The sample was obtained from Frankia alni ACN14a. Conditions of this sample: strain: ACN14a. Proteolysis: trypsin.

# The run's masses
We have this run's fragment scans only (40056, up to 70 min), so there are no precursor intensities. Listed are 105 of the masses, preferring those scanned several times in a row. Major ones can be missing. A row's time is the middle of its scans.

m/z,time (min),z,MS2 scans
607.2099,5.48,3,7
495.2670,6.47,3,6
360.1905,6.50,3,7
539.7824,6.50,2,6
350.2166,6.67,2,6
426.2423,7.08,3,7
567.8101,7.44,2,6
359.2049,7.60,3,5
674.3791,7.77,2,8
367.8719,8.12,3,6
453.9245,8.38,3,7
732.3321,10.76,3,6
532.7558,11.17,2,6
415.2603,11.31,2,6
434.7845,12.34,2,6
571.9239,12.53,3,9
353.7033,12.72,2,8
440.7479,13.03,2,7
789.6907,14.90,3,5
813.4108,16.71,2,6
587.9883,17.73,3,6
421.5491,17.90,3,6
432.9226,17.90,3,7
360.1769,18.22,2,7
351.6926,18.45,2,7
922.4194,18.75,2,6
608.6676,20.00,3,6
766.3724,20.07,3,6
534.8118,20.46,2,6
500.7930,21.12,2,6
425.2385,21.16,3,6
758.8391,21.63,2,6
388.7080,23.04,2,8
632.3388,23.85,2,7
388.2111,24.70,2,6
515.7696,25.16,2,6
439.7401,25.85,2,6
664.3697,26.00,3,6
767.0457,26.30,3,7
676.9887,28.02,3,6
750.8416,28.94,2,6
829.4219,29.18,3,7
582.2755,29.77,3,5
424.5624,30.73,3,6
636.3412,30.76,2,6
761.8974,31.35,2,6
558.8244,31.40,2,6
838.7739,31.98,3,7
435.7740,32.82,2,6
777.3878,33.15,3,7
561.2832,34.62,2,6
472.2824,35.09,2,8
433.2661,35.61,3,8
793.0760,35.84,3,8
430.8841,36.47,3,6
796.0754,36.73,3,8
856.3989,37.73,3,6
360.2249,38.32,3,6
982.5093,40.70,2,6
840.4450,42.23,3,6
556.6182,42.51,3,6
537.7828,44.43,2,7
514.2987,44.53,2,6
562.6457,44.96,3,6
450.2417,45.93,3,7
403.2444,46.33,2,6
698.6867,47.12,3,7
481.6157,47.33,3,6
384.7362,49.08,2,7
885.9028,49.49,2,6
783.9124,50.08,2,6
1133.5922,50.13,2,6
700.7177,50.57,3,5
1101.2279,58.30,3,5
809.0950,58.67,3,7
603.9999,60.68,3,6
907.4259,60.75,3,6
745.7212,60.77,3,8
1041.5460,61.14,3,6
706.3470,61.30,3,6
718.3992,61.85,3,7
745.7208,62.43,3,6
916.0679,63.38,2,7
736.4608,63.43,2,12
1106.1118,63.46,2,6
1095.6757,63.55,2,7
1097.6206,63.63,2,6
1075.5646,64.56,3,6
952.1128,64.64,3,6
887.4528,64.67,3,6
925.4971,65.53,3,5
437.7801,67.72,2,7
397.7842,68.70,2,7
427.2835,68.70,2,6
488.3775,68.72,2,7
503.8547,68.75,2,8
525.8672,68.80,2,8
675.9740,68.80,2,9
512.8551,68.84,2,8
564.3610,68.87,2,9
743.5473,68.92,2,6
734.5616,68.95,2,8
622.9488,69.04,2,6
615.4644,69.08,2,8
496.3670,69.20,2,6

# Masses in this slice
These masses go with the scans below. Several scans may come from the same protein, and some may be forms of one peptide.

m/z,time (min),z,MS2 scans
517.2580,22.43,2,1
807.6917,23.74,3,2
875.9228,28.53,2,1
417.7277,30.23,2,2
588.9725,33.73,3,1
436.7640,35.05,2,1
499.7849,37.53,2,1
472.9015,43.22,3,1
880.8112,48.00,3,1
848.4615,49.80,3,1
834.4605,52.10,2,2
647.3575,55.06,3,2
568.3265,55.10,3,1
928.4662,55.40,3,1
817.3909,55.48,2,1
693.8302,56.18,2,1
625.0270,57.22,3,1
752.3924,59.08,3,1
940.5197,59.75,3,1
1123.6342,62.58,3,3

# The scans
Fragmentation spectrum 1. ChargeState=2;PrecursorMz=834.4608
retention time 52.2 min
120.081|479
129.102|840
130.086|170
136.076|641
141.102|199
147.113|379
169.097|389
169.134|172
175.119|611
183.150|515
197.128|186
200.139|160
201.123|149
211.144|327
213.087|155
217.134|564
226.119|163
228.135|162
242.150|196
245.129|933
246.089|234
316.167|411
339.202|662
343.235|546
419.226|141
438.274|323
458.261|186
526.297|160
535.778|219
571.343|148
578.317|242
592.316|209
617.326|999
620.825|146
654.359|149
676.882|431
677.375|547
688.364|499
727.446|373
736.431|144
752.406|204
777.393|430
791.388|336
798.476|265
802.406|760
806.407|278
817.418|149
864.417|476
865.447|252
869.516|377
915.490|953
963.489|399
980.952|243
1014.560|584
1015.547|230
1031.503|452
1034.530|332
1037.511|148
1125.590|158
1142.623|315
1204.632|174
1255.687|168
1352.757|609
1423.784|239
Peak labels: 147.113 y1 +K; 419.226 y5; 617.326 y7 +PT; 688.364 y8 +A; 802.406 y9 +N; 915.490 y10 +I; 1014.560 y11 +V; 1142.623 y12 +Q; 1352.757 y14 +PL; 676.882 y14(2+); 1423.784 y15 +A; 245.129 b2 +FP; 316.167 b3 +A; 654.359 b6 +PLQ; 129.102 y1-H2O; 130.086 y1-NH3; 200.139 y2-H2O; 201.123 y2-NH3; 1125.590 y12-NH3; 752.406 y16-NH3(2+); 217.134 a2; 141.102 PA-CO internal; 169.097 PA internal; 183.150 PL-CO internal; 211.144 PL internal; 228.135 QV internal; 242.150 LQ internal; 339.202 PLQ internal; 438.274 PLQV internal; 120.081 imm F
Ranked matches:
1. FPAPLQVINAPTGSGAK (prob. 99%)

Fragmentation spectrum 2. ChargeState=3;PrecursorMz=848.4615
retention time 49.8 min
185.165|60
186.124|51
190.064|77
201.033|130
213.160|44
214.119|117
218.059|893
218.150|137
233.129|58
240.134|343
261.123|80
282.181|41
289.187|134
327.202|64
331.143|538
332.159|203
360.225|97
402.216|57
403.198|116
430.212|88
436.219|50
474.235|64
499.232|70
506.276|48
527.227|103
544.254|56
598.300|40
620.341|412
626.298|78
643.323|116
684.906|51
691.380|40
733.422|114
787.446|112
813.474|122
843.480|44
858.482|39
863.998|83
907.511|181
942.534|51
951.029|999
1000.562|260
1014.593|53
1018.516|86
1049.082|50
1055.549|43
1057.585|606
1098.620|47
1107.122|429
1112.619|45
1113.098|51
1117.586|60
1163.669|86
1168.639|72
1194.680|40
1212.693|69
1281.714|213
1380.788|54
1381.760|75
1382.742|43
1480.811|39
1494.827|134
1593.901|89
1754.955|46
Peak labels: 218.150 y2 +AK; 289.187 y3 +A; 360.225 y4 +A; 620.341 y6 +PY; 733.422 y7 +L; 1014.593 y10 +PAI; 1212.693 y12 +PT; 684.906 y13(2+) +R; 813.474 y16(2+) +GSI; 863.998 y17(2+) +T; 907.511 y18(2+) +S; 951.029 y19(2+) +S; 1000.562 y20(2+) +V; 1057.585 y21(2+) +N; 1107.122 y22(2+) +V; 1163.669 y23(2+) +I; 218.059 b2 +GC[Carbamidomethyl]; 331.143 b3 +I; 430.212 b4 +V; 544.254 b5 +N; 643.323 b6 +V; 1098.620 y11-NH3; 1194.680 y12-H2O; 527.227 b5-NH3; 626.298 b6-NH3; 190.064 a2; 402.216 a4; 185.165 IV-CO internal; 186.124 VN-CO internal; 213.160 IV internal; 214.119 VN internal; 233.129 PY-CO internal; 261.123 PY internal; 282.181 PAI internal; 327.202 IVN internal; 332.159 PYA internal; 403.198 PYAA internal; 474.235 PYAAA internal
Ranked matches:
1. GC[Carbamidomethyl]IVNVSSTGSIRPTPAILPYAAAK (prob. 99%)

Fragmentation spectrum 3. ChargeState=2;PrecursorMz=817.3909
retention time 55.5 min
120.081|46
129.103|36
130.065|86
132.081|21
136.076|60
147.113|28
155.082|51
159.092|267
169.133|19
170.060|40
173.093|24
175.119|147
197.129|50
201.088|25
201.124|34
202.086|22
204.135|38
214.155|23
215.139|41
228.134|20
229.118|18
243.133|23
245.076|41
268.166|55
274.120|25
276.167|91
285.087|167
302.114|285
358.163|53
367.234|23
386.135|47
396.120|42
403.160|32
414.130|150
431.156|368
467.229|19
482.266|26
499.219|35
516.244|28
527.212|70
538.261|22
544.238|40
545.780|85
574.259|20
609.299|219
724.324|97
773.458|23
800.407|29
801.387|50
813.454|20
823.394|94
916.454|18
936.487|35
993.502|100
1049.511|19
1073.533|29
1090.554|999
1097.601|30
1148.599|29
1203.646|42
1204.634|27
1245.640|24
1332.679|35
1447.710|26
Peak labels: 175.119 y1 +R; 467.229 y3 +YE; 538.261 y4 +A; 609.299 y5 +A; 724.324 y6 +D; 823.394 y7 +V; 936.487 y8 +L; 993.502 y9 +G; 1090.554 y10 +P; 545.780 y10(2+); 1203.646 y11 +L; 1332.679 y12 +E; 1447.710 y13 +D; 302.114 b2 +WD; 431.156 b3 +E; 544.238 b4 +L; 1073.533 y10-NH3; 274.120 a2; 403.160 a3; 516.244 a4; 155.082 PG internal; 215.139 EL-CO internal; 243.133 EL internal; 245.076 DE internal; 268.166 LPG internal; 358.163 DEL internal; 367.234 PGLV internal; 136.076 imm Y; 159.092 imm W
Ranked matches:
1. WDELPGLVDAAYER (prob. 90%)

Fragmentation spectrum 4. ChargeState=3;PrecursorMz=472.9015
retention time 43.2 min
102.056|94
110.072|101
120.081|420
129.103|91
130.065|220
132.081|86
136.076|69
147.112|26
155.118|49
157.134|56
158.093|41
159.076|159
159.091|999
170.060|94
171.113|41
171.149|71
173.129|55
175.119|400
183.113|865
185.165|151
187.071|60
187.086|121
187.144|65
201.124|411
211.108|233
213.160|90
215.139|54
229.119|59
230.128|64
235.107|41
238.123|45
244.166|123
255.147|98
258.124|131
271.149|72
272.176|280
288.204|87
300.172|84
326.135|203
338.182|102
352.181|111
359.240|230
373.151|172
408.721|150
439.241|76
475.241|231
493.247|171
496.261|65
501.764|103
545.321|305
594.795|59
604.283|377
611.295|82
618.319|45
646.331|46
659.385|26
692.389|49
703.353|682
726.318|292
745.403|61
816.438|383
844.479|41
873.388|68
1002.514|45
Peak labels: 175.119 y1 +R; 338.182 y2 +Y; 475.241 y3 +H; 238.123 y3(2+); 604.283 y4 +E; 703.353 y5 +V; 352.181 y5(2+); 816.438 y6 +I; 408.721 y6(2+); 1002.514 y7 +W; 501.764 y7(2+); 594.795 y9(2+) +DA; 229.119 b2 +EV; 158.093 y1-NH3; 493.247 y7-NH3(2+); 211.108 b2-H2O; 326.135 b3-H2O; 102.056 a1; 201.124 a2; 159.076 DA-CO internal; 185.165 IV-CO internal; 187.071 DA internal; 213.160 IV internal; 230.128 AW-CO internal; 258.124 AW internal; 272.176 WI-CO internal; 300.172 WI internal; 373.151 DAW internal; 110.072 imm H; 136.076 imm Y; 159.091 imm W
Ranked matches:
1. EVDAWIVEHYR (prob. 99%)
Likely co-fragmented peptide: RGGPAGDDFWALR/3 at m/z 473.24, with 288.204 y2; 359.240 y3; 439.241 b5; 496.261 b6; 545.321 y4; 611.295 b7; 692.389 y5; 726.318 b8; 873.388 b9

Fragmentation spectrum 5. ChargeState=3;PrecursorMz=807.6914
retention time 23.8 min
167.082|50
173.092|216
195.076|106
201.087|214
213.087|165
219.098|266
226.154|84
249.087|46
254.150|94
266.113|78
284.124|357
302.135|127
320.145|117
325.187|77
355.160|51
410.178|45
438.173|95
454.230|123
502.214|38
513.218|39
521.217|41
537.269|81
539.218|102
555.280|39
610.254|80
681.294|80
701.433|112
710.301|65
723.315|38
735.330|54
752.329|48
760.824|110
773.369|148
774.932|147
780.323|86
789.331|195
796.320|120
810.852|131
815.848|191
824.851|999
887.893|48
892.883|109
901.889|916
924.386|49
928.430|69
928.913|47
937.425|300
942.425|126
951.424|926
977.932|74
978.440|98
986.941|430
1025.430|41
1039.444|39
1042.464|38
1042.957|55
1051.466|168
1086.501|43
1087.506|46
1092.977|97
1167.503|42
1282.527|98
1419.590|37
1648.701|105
Peak labels: 219.098 y2 +AE; 320.145 y3 +T; 773.369 y8; 438.173 b5; 539.218 b6 +T; 610.254 b7 +A; 681.294 b8 +A; 796.320 b9 +D; 924.386 b10 +Q; 1025.430 b11 +T; 513.218 b11(2+); 1167.503 b13 +AA; 1282.527 b14 +D; 1419.590 b15 +H; 710.301 b15(2+); 760.824 b16(2+) +T; 789.331 b17(2+) +G; 1648.701 b18 +A; 824.851 b18(2+); 901.889 b20(2+) +PG; 951.424 b21(2+) +V; 986.941 b22(2+) +A; 1051.466 b23(2+) +E; 201.087 y2-H2O; 302.135 y3-H2O; 502.214 y5-H2O; 521.217 b6-H2O; 780.323 b17-H2O(2+); 815.848 b18-H2O(2+); 892.883 b20-H2O(2+); 942.425 b21-H2O(2+); 977.932 b22-H2O(2+); 1042.464 b23-H2O(2+); 1042.957 b23-NH3(2+); 1092.977 b24-H2O(2+); 410.178 a5; 173.092 TA internal; 254.150 PGV internal; 325.187 APGV internal; 454.230 PGVAE internal; 555.280 PGVAET internal; 978.440 b22-H2O(2+) iso1
Ranked matches:
1. GAGDHTAADQTAADHTGAPGVAETAE (prob. 99%)

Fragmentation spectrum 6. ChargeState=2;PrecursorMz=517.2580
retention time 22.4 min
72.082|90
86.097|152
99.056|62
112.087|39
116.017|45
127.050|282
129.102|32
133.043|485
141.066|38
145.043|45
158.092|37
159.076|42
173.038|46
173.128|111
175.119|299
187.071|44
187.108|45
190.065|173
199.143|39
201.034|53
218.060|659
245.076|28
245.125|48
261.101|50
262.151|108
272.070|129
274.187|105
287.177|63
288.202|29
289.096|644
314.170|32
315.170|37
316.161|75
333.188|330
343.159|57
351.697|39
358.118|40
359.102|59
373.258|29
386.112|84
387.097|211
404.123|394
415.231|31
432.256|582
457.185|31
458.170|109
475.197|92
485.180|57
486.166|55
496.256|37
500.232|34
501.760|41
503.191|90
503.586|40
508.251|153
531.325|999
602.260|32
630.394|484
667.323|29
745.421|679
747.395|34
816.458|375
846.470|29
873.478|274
Peak labels: 175.119 y1 +R; 262.151 y2 +S; 333.188 y3 +A; 432.256 y4 +V; 531.325 y5 +V; 630.394 y6 +V; 745.421 y7 +D; 816.458 y8 +A; 873.478 y9 +G; 218.060 b2 +C[Carbamidomethyl]G; 289.096 b3 +A; 404.123 b4 +D; 503.191 b5 +V; 602.260 b6 +V; 158.092 y1-NH3; 245.125 y2-NH3; 316.161 y3-NH3; 415.231 y4-NH3; 386.112 b4-H2O; 485.180 b5-H2O; 133.043 a1; 190.065 a2; 261.101 a3; 475.197 a5; 508.251 precursor-H2O(2+); 141.066 AS-H2O internal; 159.076 AS internal; 187.071 AD internal; 199.143 VV internal; 314.170 DVV internal; 343.159 GADV internal; 72.082 imm V; 112.087 imm R-NH3
Ranked matches:
1. C[Carbamidomethyl]GADVVVASR (prob. 99%)

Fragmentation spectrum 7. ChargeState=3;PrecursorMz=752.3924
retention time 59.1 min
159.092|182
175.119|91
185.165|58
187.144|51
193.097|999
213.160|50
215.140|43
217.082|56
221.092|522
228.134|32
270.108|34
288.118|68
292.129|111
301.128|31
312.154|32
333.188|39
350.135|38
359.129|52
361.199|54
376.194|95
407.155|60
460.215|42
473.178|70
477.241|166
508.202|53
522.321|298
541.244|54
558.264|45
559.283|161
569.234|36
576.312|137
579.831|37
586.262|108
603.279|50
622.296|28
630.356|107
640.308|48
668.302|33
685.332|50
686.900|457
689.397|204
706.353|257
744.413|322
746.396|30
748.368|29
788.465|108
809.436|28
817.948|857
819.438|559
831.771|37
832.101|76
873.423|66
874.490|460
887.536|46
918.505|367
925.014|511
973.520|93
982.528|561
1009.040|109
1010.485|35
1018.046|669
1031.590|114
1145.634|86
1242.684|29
Peak labels: 175.119 y1 +R; 376.194 y4 +GGS; 477.241 y5 +T; 576.312 y6 +V; 689.397 y7 +L; 788.465 y8 +V; 887.536 y9 +V; 522.321 y10(2+) +R; 579.831 y11(2+) +D; 630.356 y12(2+) +T; 686.900 y13(2+) +L; 744.413 y14(2+) +D; 817.948 y15(2+) +F; 874.490 y16(2+) +L; 925.014 y17(2+) +T; 982.528 y18(2+) +D; 1018.046 y19(2+) +A; 221.092 b2 +GY; 292.129 b3 +A; 407.155 b4 +D; 508.202 b5 +T; 460.215 y5-NH3; 559.283 y6-NH3; 1242.684 y12-NH3; 809.436 y15-NH3(2+); 973.520 y18-H2O(2+); 1009.040 y19-H2O(2+); 603.279 b6-H2O; 193.097 a2; 746.396 precursor-H2O(3+); 185.165 VL-CO internal; 187.144 TL-CO internal; 213.160 VL internal; 215.140 TL internal; 217.082 DT internal; 270.108 ADT-H2O internal; 288.118 ADT internal; 350.135 YAD internal
Ranked matches:
1. GYADTLFDLTDRVVLVTGGSR (prob. 99%)

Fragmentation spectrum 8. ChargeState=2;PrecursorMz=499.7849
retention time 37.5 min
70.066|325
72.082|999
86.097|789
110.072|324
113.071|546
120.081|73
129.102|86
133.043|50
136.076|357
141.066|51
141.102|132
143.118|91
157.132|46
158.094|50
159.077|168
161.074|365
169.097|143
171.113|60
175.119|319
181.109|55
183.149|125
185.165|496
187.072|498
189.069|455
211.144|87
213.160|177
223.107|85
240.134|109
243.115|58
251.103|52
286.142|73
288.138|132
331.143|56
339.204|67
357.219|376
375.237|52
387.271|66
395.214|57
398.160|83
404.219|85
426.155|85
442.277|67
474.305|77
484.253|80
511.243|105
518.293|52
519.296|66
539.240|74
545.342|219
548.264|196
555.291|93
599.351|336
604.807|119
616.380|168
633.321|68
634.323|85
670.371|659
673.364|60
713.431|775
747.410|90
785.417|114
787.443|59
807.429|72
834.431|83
Peak labels: 175.119 y1 +R; 375.237 y3 +LS; 474.305 y4 +V; 545.342 y5 +A; 616.380 y6 +A; 713.431 y7 +P; 357.219 y7(2+); 442.277 y9(2+) +AV; 187.072 b2 +DA; 286.142 b3 +V; 158.094 y1-NH3; 599.351 y6-NH3; 159.077 a2; 141.102 PA-CO internal; 143.118 AV-CO internal; 169.097 PA internal; 171.113 AV internal; 185.165 VL-CO internal; 213.160 VL internal; 240.134 PAA internal; 339.204 AVPA internal; 70.066 imm P; 72.082 imm V; 86.097 imm L/I
Ranked matches:
1. DAVPAAVLSR (prob. 99%)

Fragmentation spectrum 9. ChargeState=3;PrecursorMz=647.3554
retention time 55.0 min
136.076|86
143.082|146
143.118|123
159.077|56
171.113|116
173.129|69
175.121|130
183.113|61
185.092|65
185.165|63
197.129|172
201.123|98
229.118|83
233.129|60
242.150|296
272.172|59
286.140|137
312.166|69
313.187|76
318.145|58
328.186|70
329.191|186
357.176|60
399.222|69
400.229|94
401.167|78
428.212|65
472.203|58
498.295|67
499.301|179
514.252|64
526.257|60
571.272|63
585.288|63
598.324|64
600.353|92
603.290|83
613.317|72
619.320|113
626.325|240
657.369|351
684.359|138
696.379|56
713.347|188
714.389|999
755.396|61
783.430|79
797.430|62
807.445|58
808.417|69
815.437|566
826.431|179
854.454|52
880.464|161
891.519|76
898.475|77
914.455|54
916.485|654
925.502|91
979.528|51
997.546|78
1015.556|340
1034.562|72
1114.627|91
Peak labels: 175.121 y1 +R; 272.172 y2 +P; 329.191 y3 +G; 499.301 y5 +GL; 600.353 y6 +T; 657.369 y7 +G; 714.389 y8 +G; 815.437 y9 +T; 916.485 y10 +T; 1015.556 y11 +V; 1114.627 y12 +V; 143.082 b2 +AA; 242.150 b3 +V; 313.187 b4 +A; 428.212 b5 +D; 598.324 b7 +GI; 713.347 b8 +D; 826.431 b9 +L; 925.502 b10 +V; 312.166 y3-NH3; 696.379 y8-H2O; 797.430 y9-H2O; 399.222 y9-H2O(2+); 898.475 y10-H2O; 997.546 y11-H2O; 808.417 b9-H2O; 143.118 AV-CO internal; 159.077 TG internal; 171.113 AV internal; 173.129 VT-CO internal; 183.113 VT-H2O internal; 201.123 VT internal; 229.118 ID internal; 286.140 VAD internal; 328.186 DLV internal; 357.176 AVAD internal; 401.167 DGID internal
Ranked matches:
1. AAVADGIDLVVTTGGTGLGPR (prob. 99%)

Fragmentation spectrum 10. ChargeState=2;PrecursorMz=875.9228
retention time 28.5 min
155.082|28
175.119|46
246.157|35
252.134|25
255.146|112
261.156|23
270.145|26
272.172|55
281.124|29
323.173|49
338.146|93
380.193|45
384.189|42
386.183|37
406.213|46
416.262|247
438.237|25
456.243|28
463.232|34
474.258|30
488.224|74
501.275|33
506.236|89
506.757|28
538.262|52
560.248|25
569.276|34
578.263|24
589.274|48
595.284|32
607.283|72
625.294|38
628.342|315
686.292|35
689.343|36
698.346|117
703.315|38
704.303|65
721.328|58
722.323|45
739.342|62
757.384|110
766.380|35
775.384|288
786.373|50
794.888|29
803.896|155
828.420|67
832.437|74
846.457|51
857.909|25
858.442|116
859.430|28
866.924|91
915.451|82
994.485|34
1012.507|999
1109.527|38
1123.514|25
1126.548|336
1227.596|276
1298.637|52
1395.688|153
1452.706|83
Peak labels: 175.119 y1 +R; 246.157 y2 +A; 416.262 y4 +GL; 628.342 y6 +PD; 757.384 y7 +E; 828.420 y8 +A; 915.451 y9 +S; 1012.507 y10 +P; 506.757 y10(2+); 1126.548 y11 +N; 1227.596 y12 +T; 1298.637 y13 +A; 1395.688 y14 +P; 698.346 y14(2+); 1452.706 y15 +G; 775.384 y16(2+) +P; 803.896 y17(2+) +G; 625.294 b8; 739.342 b9 +N; 1109.527 y11-NH3; 689.343 y14-H2O(2+); 766.380 y16-H2O(2+); 794.888 y17-H2O(2+); 281.124 b4-H2O; 338.146 b5-H2O; 506.236 b7-H2O; 607.283 b8-H2O; 721.328 b9-H2O; 866.924 precursor-H2O(2+); 155.082 GP internal; 252.134 PGP internal; 270.145 PAT internal; 323.173 PGPA internal; 384.189 PATN internal; 538.262 PGPATN internal
Ranked matches:
1. GSGPGPATNPSAEPDGLAR (prob. 99%)

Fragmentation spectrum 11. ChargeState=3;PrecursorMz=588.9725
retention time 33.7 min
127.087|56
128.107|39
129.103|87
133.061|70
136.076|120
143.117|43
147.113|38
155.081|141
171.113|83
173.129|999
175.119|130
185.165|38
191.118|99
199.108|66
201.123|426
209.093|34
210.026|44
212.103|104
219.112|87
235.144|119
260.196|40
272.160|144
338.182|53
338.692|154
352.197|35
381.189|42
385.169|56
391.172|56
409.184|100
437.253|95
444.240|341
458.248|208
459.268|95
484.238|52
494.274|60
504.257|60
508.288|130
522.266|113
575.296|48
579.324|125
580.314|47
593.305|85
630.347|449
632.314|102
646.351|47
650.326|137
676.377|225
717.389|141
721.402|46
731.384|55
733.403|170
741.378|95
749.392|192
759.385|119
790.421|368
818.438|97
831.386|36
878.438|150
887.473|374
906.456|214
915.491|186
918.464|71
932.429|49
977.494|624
Peak labels: 175.119 y1 +R; 338.182 y2 +Y; 437.253 y3 +V; 508.288 y4 +A; 579.324 y5 +A; 676.377 y6 +P; 338.692 y6(2+); 733.403 y7 +G; 790.421 y8 +G; 887.473 y9 +P; 444.240 y9(2+); 818.438 y17(2+); 409.184 b4; 522.266 b5 +L; 593.305 b6 +A; 650.326 b7 +G; 749.392 b8 +V; 878.438 b9 +E; 391.172 b4-H2O; 504.257 b5-H2O; 575.296 b6-H2O; 632.314 b7-H2O; 731.384 b8-H2O; 381.189 a4; 494.274 a5; 721.402 a8; 212.103 PGG internal; 136.076 imm Y
Ranked matches:
1. EAAHLAGVEPGGPAAVYR (prob. 99%)
Likely co-fragmented peptide: TVAFEPTGEVK/2 at m/z 589.31, with 147.113 y1; 201.123 b2; 272.160 b3; 630.347 y6; 759.385 y7; 906.456 y8; 977.494 y9

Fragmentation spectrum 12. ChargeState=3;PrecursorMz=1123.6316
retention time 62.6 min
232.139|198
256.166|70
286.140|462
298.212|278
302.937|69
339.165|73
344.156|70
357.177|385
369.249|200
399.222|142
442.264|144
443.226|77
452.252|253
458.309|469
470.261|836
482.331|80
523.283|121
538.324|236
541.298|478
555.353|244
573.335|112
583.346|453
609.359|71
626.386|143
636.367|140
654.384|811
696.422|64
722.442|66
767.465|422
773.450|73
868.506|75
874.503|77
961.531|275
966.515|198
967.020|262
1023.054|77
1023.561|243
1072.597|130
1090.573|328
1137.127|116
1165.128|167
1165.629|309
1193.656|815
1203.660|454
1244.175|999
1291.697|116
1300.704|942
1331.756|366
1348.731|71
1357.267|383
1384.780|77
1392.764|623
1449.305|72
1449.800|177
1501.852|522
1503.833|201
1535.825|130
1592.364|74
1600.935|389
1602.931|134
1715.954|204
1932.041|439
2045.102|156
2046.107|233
Peak labels: none
Ranked matches: not identified
Part of the spectrum fits: AILGDIAILTGGQVISEDVGLKLESTSLDLLGR/3 at m/z 1122.96, with 232.139 y2; 298.212 b3; 458.309 y4; 470.261 b5; 573.335 y5; 583.346 b6; 654.384 b7; 767.465 b8; 773.450 y7; 874.503 y8; 961.531 y9; 1090.573 y10; 1203.660 y11; 1331.756 y12; 1501.852 y14; 1600.935 y15; 1715.954 y16; 1932.041 y18; 2045.102 y19

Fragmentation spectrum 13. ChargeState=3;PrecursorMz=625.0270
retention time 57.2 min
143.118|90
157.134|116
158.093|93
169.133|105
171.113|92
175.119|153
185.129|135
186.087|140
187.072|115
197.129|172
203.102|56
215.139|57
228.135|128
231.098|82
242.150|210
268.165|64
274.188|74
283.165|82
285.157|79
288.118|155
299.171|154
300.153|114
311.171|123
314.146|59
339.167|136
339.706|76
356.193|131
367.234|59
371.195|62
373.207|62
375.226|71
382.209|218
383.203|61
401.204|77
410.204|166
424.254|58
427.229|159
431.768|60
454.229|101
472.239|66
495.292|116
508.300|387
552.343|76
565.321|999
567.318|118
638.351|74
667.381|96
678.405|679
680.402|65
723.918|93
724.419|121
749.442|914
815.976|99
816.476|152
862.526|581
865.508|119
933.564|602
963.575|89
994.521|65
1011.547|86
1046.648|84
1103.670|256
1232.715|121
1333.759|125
Peak labels: 175.119 y1 +R; 274.188 y2 +V; 508.300 y4 +PH; 565.321 y5 +G; 283.165 y5(2+); 678.405 y6 +L; 339.706 y6(2+); 749.442 y7 +A; 375.226 y7(2+); 862.526 y8 +L; 431.768 y8(2+); 933.564 y9 +A; 1046.648 y10 +L; 1103.670 y11 +G; 552.343 y11(2+); 1232.715 y12 +E; 1333.759 y13 +T; 667.381 y13(2+); 242.150 b3 +AGL; 356.193 b4 +N; 427.229 b5 +A; 1011.547 b11; 158.093 y1-NH3; 339.167 b4-NH3; 410.204 b5-NH3; 994.521 b11-NH3; 143.118 GL-CO internal; 157.134 AL-CO internal; 171.113 GL internal; 185.129 AL internal; 186.087 NA internal; 187.072 EG internal; 197.129 LT-H2O internal; 203.102 TE-CO internal; 215.139 LT internal; 228.135 LN internal; 231.098 TE internal; 268.165 LGP internal; 285.157 GLN internal; 288.118 TEG internal; 299.171 LNA internal; 300.153 EGL internal; 371.195 EGLA internal; 401.204 LTEG internal
Ranked matches:
1. AGLNALTEGLALALGPHVR (prob. 99%)

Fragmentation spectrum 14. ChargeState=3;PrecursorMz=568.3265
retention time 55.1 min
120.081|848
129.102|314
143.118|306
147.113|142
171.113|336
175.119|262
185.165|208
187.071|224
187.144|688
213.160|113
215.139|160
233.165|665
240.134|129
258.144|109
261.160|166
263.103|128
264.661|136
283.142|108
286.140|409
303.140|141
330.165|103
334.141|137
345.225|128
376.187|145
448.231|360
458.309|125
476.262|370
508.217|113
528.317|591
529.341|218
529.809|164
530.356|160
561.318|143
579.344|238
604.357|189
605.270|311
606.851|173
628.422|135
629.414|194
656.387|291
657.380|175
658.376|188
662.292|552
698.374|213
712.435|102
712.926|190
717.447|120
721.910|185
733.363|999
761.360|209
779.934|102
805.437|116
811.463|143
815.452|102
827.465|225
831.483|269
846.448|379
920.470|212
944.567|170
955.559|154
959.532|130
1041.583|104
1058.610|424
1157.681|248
Peak labels: 175.119 y1 +R; 476.262 y4 +GPF; 604.357 y5 +K; 717.447 y6 +L; 831.483 y7 +N; 944.567 y8 +L; 1058.610 y9 +N; 529.809 y9(2+); 1157.681 y10 +V; 579.344 y10(2+); 721.910 y13(2+) +DAV; 261.160 b2 +LF; 376.187 b3 +D; 1041.583 y9-NH3; 233.165 a2; 286.140 DAV internal; 334.141 FDA internal; 120.081 imm F
Ranked matches:
1. LFDAVVNLNLKGPFR (prob. 99%)

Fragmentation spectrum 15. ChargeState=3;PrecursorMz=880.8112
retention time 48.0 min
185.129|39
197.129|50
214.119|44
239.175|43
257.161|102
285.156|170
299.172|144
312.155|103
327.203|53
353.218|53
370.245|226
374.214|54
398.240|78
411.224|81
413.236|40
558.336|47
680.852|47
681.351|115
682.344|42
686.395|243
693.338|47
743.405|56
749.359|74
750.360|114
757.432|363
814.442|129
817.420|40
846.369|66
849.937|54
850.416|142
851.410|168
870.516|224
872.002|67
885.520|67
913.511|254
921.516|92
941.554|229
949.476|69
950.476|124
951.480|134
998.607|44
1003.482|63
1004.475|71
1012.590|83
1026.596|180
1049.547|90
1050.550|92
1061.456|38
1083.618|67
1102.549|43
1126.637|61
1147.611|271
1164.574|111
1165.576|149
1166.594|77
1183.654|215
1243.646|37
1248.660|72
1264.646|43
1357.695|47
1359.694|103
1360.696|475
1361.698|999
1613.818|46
Peak labels: none
Ranked matches: no peptide assigned
Part of the spectrum fits: VTRGETVAVIGC[Carbamidomethyl]GGVGNAAIAGAAIAGAR/3 at m/z 880.48, with 374.214 y4; 558.336 y6; 686.395 y8; 743.405 b7; 757.432 y9; 814.442 b8; 870.516 y10; 913.511 b9; 941.554 y11; 1012.590 y12; 1026.596 b10; 1083.618 b11; 1126.637 y13; 1183.654 y14; 1243.646 b12; 1357.695 b14; 1613.818 y19

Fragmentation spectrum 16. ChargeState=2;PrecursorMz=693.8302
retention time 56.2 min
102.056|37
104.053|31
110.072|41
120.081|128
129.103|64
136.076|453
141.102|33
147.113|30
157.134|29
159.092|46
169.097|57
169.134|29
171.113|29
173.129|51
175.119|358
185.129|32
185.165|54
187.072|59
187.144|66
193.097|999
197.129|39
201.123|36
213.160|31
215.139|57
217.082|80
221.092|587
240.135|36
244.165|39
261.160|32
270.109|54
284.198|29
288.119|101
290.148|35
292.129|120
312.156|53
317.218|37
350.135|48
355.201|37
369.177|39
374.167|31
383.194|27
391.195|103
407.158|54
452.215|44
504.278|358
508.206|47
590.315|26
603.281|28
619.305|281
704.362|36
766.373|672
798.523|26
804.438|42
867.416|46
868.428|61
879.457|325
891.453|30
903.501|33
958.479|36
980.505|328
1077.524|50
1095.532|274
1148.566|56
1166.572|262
Relative to scan 7, the neutral mass is about 868.51 Da lighter. Shared peaks include scan 7's b2, b3, b4, b5 and y1.
Peak labels: 175.119 y1 +R; 290.148 y2 +D; 391.195 y3 +T; 504.278 y4 +L; 619.305 y5 +D; 766.373 y6 +F; 879.457 y7 +L; 980.505 y8 +T; 1095.532 y9 +D; 1166.572 y10 +A; 221.092 b2 +GY; 292.129 b3 +A; 407.158 b4 +D; 508.206 b5 +T; 374.167 y3-NH3; 1077.524 y9-H2O; 1148.566 y10-H2O; 603.281 b6-H2O; 193.097 a2; 187.072 AD internal; 187.144 TL-CO internal; 197.129 TL-H2O internal; 215.139 TL internal; 217.082 DT internal; 261.160 LF internal; 270.109 ADT-H2O internal; 288.119 ADT internal; 350.135 YAD internal; 120.081 imm F; 136.076 imm Y
Ranked matches:
1. GYADTLFDLTDR (prob. 99%)

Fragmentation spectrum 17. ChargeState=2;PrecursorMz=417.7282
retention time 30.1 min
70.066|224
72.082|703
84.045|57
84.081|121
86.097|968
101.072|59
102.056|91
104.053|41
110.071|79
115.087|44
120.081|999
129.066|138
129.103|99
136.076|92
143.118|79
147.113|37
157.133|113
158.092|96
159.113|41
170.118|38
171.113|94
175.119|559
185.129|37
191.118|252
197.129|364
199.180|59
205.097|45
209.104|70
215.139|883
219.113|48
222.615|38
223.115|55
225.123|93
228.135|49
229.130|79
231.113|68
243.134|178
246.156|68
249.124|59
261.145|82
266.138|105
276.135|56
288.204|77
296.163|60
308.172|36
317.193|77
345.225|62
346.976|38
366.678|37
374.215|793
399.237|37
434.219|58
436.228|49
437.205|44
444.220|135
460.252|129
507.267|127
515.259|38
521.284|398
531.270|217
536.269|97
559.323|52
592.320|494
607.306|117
Peak labels: 175.119 y1 +R; 246.156 y2 +A; 317.193 y3 +A; 374.215 y4 +G; 521.284 y5 +F; 261.145 y5(2+); 592.320 y6 +A; 243.134 b2 +EI; 158.092 y1-NH3; 229.130 y2-NH3; 225.123 b2-H2O; 296.163 b3-H2O; 102.056 a1; 215.139 a2; 101.072 GA-CO internal; 129.066 GA internal; 157.133 IA-CO internal; 185.129 IA internal; 191.118 AF-CO internal; 205.097 FG internal; 219.113 AF internal; 276.135 AFG internal; 84.045 imm E-H2O; 86.097 imm L/I; 120.081 imm F
Ranked matches:
1. EIAFGAAR (prob. 99%)
Likely co-fragmented peptide: AHVQALVPC[Carbamidomethyl]VR/3 at m/z 417.23, with 209.104 b2; 308.172 b3; 434.219 y3; 436.228 b4; 507.267 b5; 531.270 y4

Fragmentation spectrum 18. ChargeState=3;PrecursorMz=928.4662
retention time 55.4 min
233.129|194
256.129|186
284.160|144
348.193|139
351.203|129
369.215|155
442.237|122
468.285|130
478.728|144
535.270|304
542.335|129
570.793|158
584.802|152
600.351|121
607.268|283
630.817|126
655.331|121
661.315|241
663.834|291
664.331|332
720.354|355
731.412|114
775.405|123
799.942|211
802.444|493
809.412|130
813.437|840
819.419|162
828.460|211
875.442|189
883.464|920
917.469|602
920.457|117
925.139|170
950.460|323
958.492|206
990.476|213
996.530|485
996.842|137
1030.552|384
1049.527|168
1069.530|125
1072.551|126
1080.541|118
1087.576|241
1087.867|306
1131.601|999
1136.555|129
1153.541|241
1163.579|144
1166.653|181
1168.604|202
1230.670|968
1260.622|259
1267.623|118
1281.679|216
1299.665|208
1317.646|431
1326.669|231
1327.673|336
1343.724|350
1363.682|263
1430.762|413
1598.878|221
Peak labels: 661.315 y6; 875.442 y8 +TL; 990.476 y9 +D; 1153.541 y10 +Y; 1363.682 y12 +PL; 1317.646 y25(2+); 731.412 b7; 1080.541 b21-H2O(2+)
Ranked matches:
1. FGKVDALINNAGMSPLYDTLGDVNEK with an M+2 precursor (prob. 85%)

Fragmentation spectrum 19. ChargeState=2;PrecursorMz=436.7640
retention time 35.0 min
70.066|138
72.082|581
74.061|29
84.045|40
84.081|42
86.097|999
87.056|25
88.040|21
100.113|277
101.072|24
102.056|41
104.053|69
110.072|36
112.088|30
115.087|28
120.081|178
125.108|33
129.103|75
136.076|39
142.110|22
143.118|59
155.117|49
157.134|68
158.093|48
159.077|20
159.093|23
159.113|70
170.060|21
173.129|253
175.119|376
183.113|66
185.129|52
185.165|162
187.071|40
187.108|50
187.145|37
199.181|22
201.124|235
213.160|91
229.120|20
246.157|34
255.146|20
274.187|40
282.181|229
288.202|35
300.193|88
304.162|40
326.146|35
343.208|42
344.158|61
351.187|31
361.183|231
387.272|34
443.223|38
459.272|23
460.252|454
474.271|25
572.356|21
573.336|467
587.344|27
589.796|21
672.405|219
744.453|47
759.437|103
Peak labels: 175.119 y1 +R; 304.162 y2 +E; 361.183 y3 +G; 460.252 y4 +V; 573.336 y5 +L; 672.405 y6 +V; 759.437 y7 +S; 201.124 b2 +LS; 300.193 b3 +V; 158.093 y1-NH3; 344.158 y3-NH3; 443.223 y4-NH3; 183.113 b2-H2O; 282.181 b3-H2O; 173.129 a2; 159.077 GE-CO internal; 159.113 SV-CO internal; 185.165 VL-CO internal; 187.071 GE internal; 187.108 SV internal; 213.160 VL internal; 72.082 imm V; 84.045 imm E-H2O; 86.097 imm L/I; 102.056 imm E; 112.088 imm R-NH3
Ranked matches:
1. LSVLVGER (prob. 99%)

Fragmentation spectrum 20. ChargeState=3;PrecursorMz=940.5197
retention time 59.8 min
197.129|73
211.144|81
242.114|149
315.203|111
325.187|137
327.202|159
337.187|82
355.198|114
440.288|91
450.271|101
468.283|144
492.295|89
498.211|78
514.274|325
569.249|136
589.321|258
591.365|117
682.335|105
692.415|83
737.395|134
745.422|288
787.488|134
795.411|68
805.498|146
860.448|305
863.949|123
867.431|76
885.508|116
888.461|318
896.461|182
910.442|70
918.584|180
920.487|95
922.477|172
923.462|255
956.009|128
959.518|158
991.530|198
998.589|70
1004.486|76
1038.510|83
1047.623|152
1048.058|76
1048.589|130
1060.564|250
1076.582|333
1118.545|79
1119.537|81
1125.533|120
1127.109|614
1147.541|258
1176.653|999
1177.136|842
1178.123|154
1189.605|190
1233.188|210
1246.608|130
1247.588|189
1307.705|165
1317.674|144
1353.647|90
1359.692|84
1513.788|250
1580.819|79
Peak labels: 863.949 y16(2+); 920.487 y17(2+) +L; 956.009 y18(2+) +A; 991.530 y19(2+) +A; 1076.582 y21(2+) +GL; 1127.109 y22(2+) +T; 1176.653 y23(2+) +V; 1233.188 y24(2+) +L; 242.114 b3 +SGP; 355.198 b4 +L; 468.283 b5 +L; 337.187 b4-H2O; 450.271 b5-H2O; 327.202 a4; 440.288 a5; 325.187 AVGP internal
Ranked matches:
1. SGPLLVTGLAALGFAVGPAQVVPDERER (prob. 90%)

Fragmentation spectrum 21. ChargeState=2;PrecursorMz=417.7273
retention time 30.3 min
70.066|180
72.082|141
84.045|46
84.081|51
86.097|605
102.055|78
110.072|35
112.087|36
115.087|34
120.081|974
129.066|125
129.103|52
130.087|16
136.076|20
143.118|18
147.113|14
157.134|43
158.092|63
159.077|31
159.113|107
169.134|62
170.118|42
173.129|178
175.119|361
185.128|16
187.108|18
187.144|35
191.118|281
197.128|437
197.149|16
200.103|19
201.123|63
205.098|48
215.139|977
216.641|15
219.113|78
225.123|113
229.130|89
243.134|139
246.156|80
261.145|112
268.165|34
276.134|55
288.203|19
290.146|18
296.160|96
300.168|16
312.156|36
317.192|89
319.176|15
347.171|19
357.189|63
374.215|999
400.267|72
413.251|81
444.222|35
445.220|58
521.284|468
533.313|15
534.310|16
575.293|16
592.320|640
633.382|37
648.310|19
The same precursor as scan 17 and at about the same time. Shared peaks include that scan's b2, y1, y2, y3, y4, y5, y5(2+) and y6.
Peak labels: 175.119 y1 +R; 246.156 y2 +A; 317.192 y3 +A; 374.215 y4 +G; 521.284 y5 +F; 261.145 y5(2+); 592.320 y6 +A; 243.134 b2 +EI; 158.092 y1-NH3; 229.130 y2-NH3; 300.168 y3-NH3; 357.189 y4-NH3; 575.293 y6-NH3; 225.123 b2-H2O; 296.160 b3-H2O; 102.055 a1; 215.139 a2; 129.066 GA internal; 157.134 IA-CO internal; 185.128 IA internal; 191.118 AF-CO internal; 200.103 GAA internal; 205.098 FG internal; 219.113 AF internal; 276.134 AFG internal; 347.171 AFGA internal; 84.045 imm E-H2O; 86.097 imm L/I; 112.087 imm R-NH3; 120.081 imm F
Ranked matches:
1. EIAFGAAR (prob. 99%)

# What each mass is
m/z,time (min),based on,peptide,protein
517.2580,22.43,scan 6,C[Carbamidomethyl]GADVVVASR,3-oxoacyl-[acyl-carrier protein] reductase (Q0RJV7)
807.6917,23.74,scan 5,GAGDHTAADQTAADHTGAPGVAETAE,moaB
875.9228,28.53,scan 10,GSGPGPATNPSAEPDGLAR,Uncharacterized protein (Q0RJU2)
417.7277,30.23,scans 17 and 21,EIAFGAAR,3-oxoacyl-[acyl-carrier protein] reductase (Q0RJV7)
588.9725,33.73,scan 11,EAAHLAGVEPGGPAAVYR,Uncharacterized protein (Q0RJU2)
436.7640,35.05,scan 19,LSVLVGER,3-oxoacyl-[acyl-carrier protein] reductase (Q0RJV7)
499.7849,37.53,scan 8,DAVPAAVLSR,moaB
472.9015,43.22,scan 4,EVDAWIVEHYR,Helix-turn-helix domain-containing protein (Q0RC07)
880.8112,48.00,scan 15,not assigned,-
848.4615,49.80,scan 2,GC[Carbamidomethyl]IVNVSSTGSIRPTPAILPYAAAK,3-oxoacyl-[acyl-carrier protein] reductase (Q0RJV7)
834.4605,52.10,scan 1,FPAPLQVINAPTGSGAK,Helix-turn-helix domain-containing protein (Q0RC07)
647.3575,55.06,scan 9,AAVADGIDLVVTTGGTGLGPR,moaB
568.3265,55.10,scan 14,LFDAVVNLNLKGPFR,3-oxoacyl-[acyl-carrier protein] reductase (Q0RJV7)
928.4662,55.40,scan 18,FGKVDALINNAGMSPLYDTLGDVNEK with an M+2 precursor,3-oxoacyl-[acyl-carrier protein] reductase (Q0RJV7)
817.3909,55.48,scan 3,WDELPGLVDAAYER,3-oxoacyl-[acyl-carrier protein] reductase (Q0RJV7)
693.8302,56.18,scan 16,GYADTLFDLTDR,3-oxoacyl-[acyl-carrier protein] reductase (Q0RJV7)
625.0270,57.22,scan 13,AGLNALTEGLALALGPHVR,3-oxoacyl-[acyl-carrier protein] reductase (Q0RJV7)
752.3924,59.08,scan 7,GYADTLFDLTDRVVLVTGGSR,3-oxoacyl-[acyl-carrier protein] reductase (Q0RJV7)
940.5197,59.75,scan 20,SGPLLVTGLAALGFAVGPAQVVPDERER,moaB
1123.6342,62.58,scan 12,not assigned,-

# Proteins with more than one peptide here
- Scans 1 and 4: 2 peptides of Helix-turn-helix domain-containing protein (FRAAL6400, Q0RC07). These scans cover residues 28-44 and 53-63 of its 67 residues.
- Scans 2, 3, 6, 7, 13, 14, 16, 17, 18, 19 and 21: 10 peptides of 3-oxoacyl-[acyl-carrier protein] reductase (FRAAL3560, Q0RJV7). These scans cover residues 2-22, 27-44, 74-136 and 143-186 of its 253 residues.
- Scans 5, 8, 9 and 20: 4 peptides of Molybdenum cofactor biosynthesis protein (moaB, Q0RC13). These scans cover residues 14-41, 48-68, 96-105 and 146-171 of its 171 residues.
- Scans 10 and 11: 2 peptides of Uncharacterized protein (FRAAL3575, Q0RJU2). These scans cover residues 42-60 and 131-148 of its 275 residues.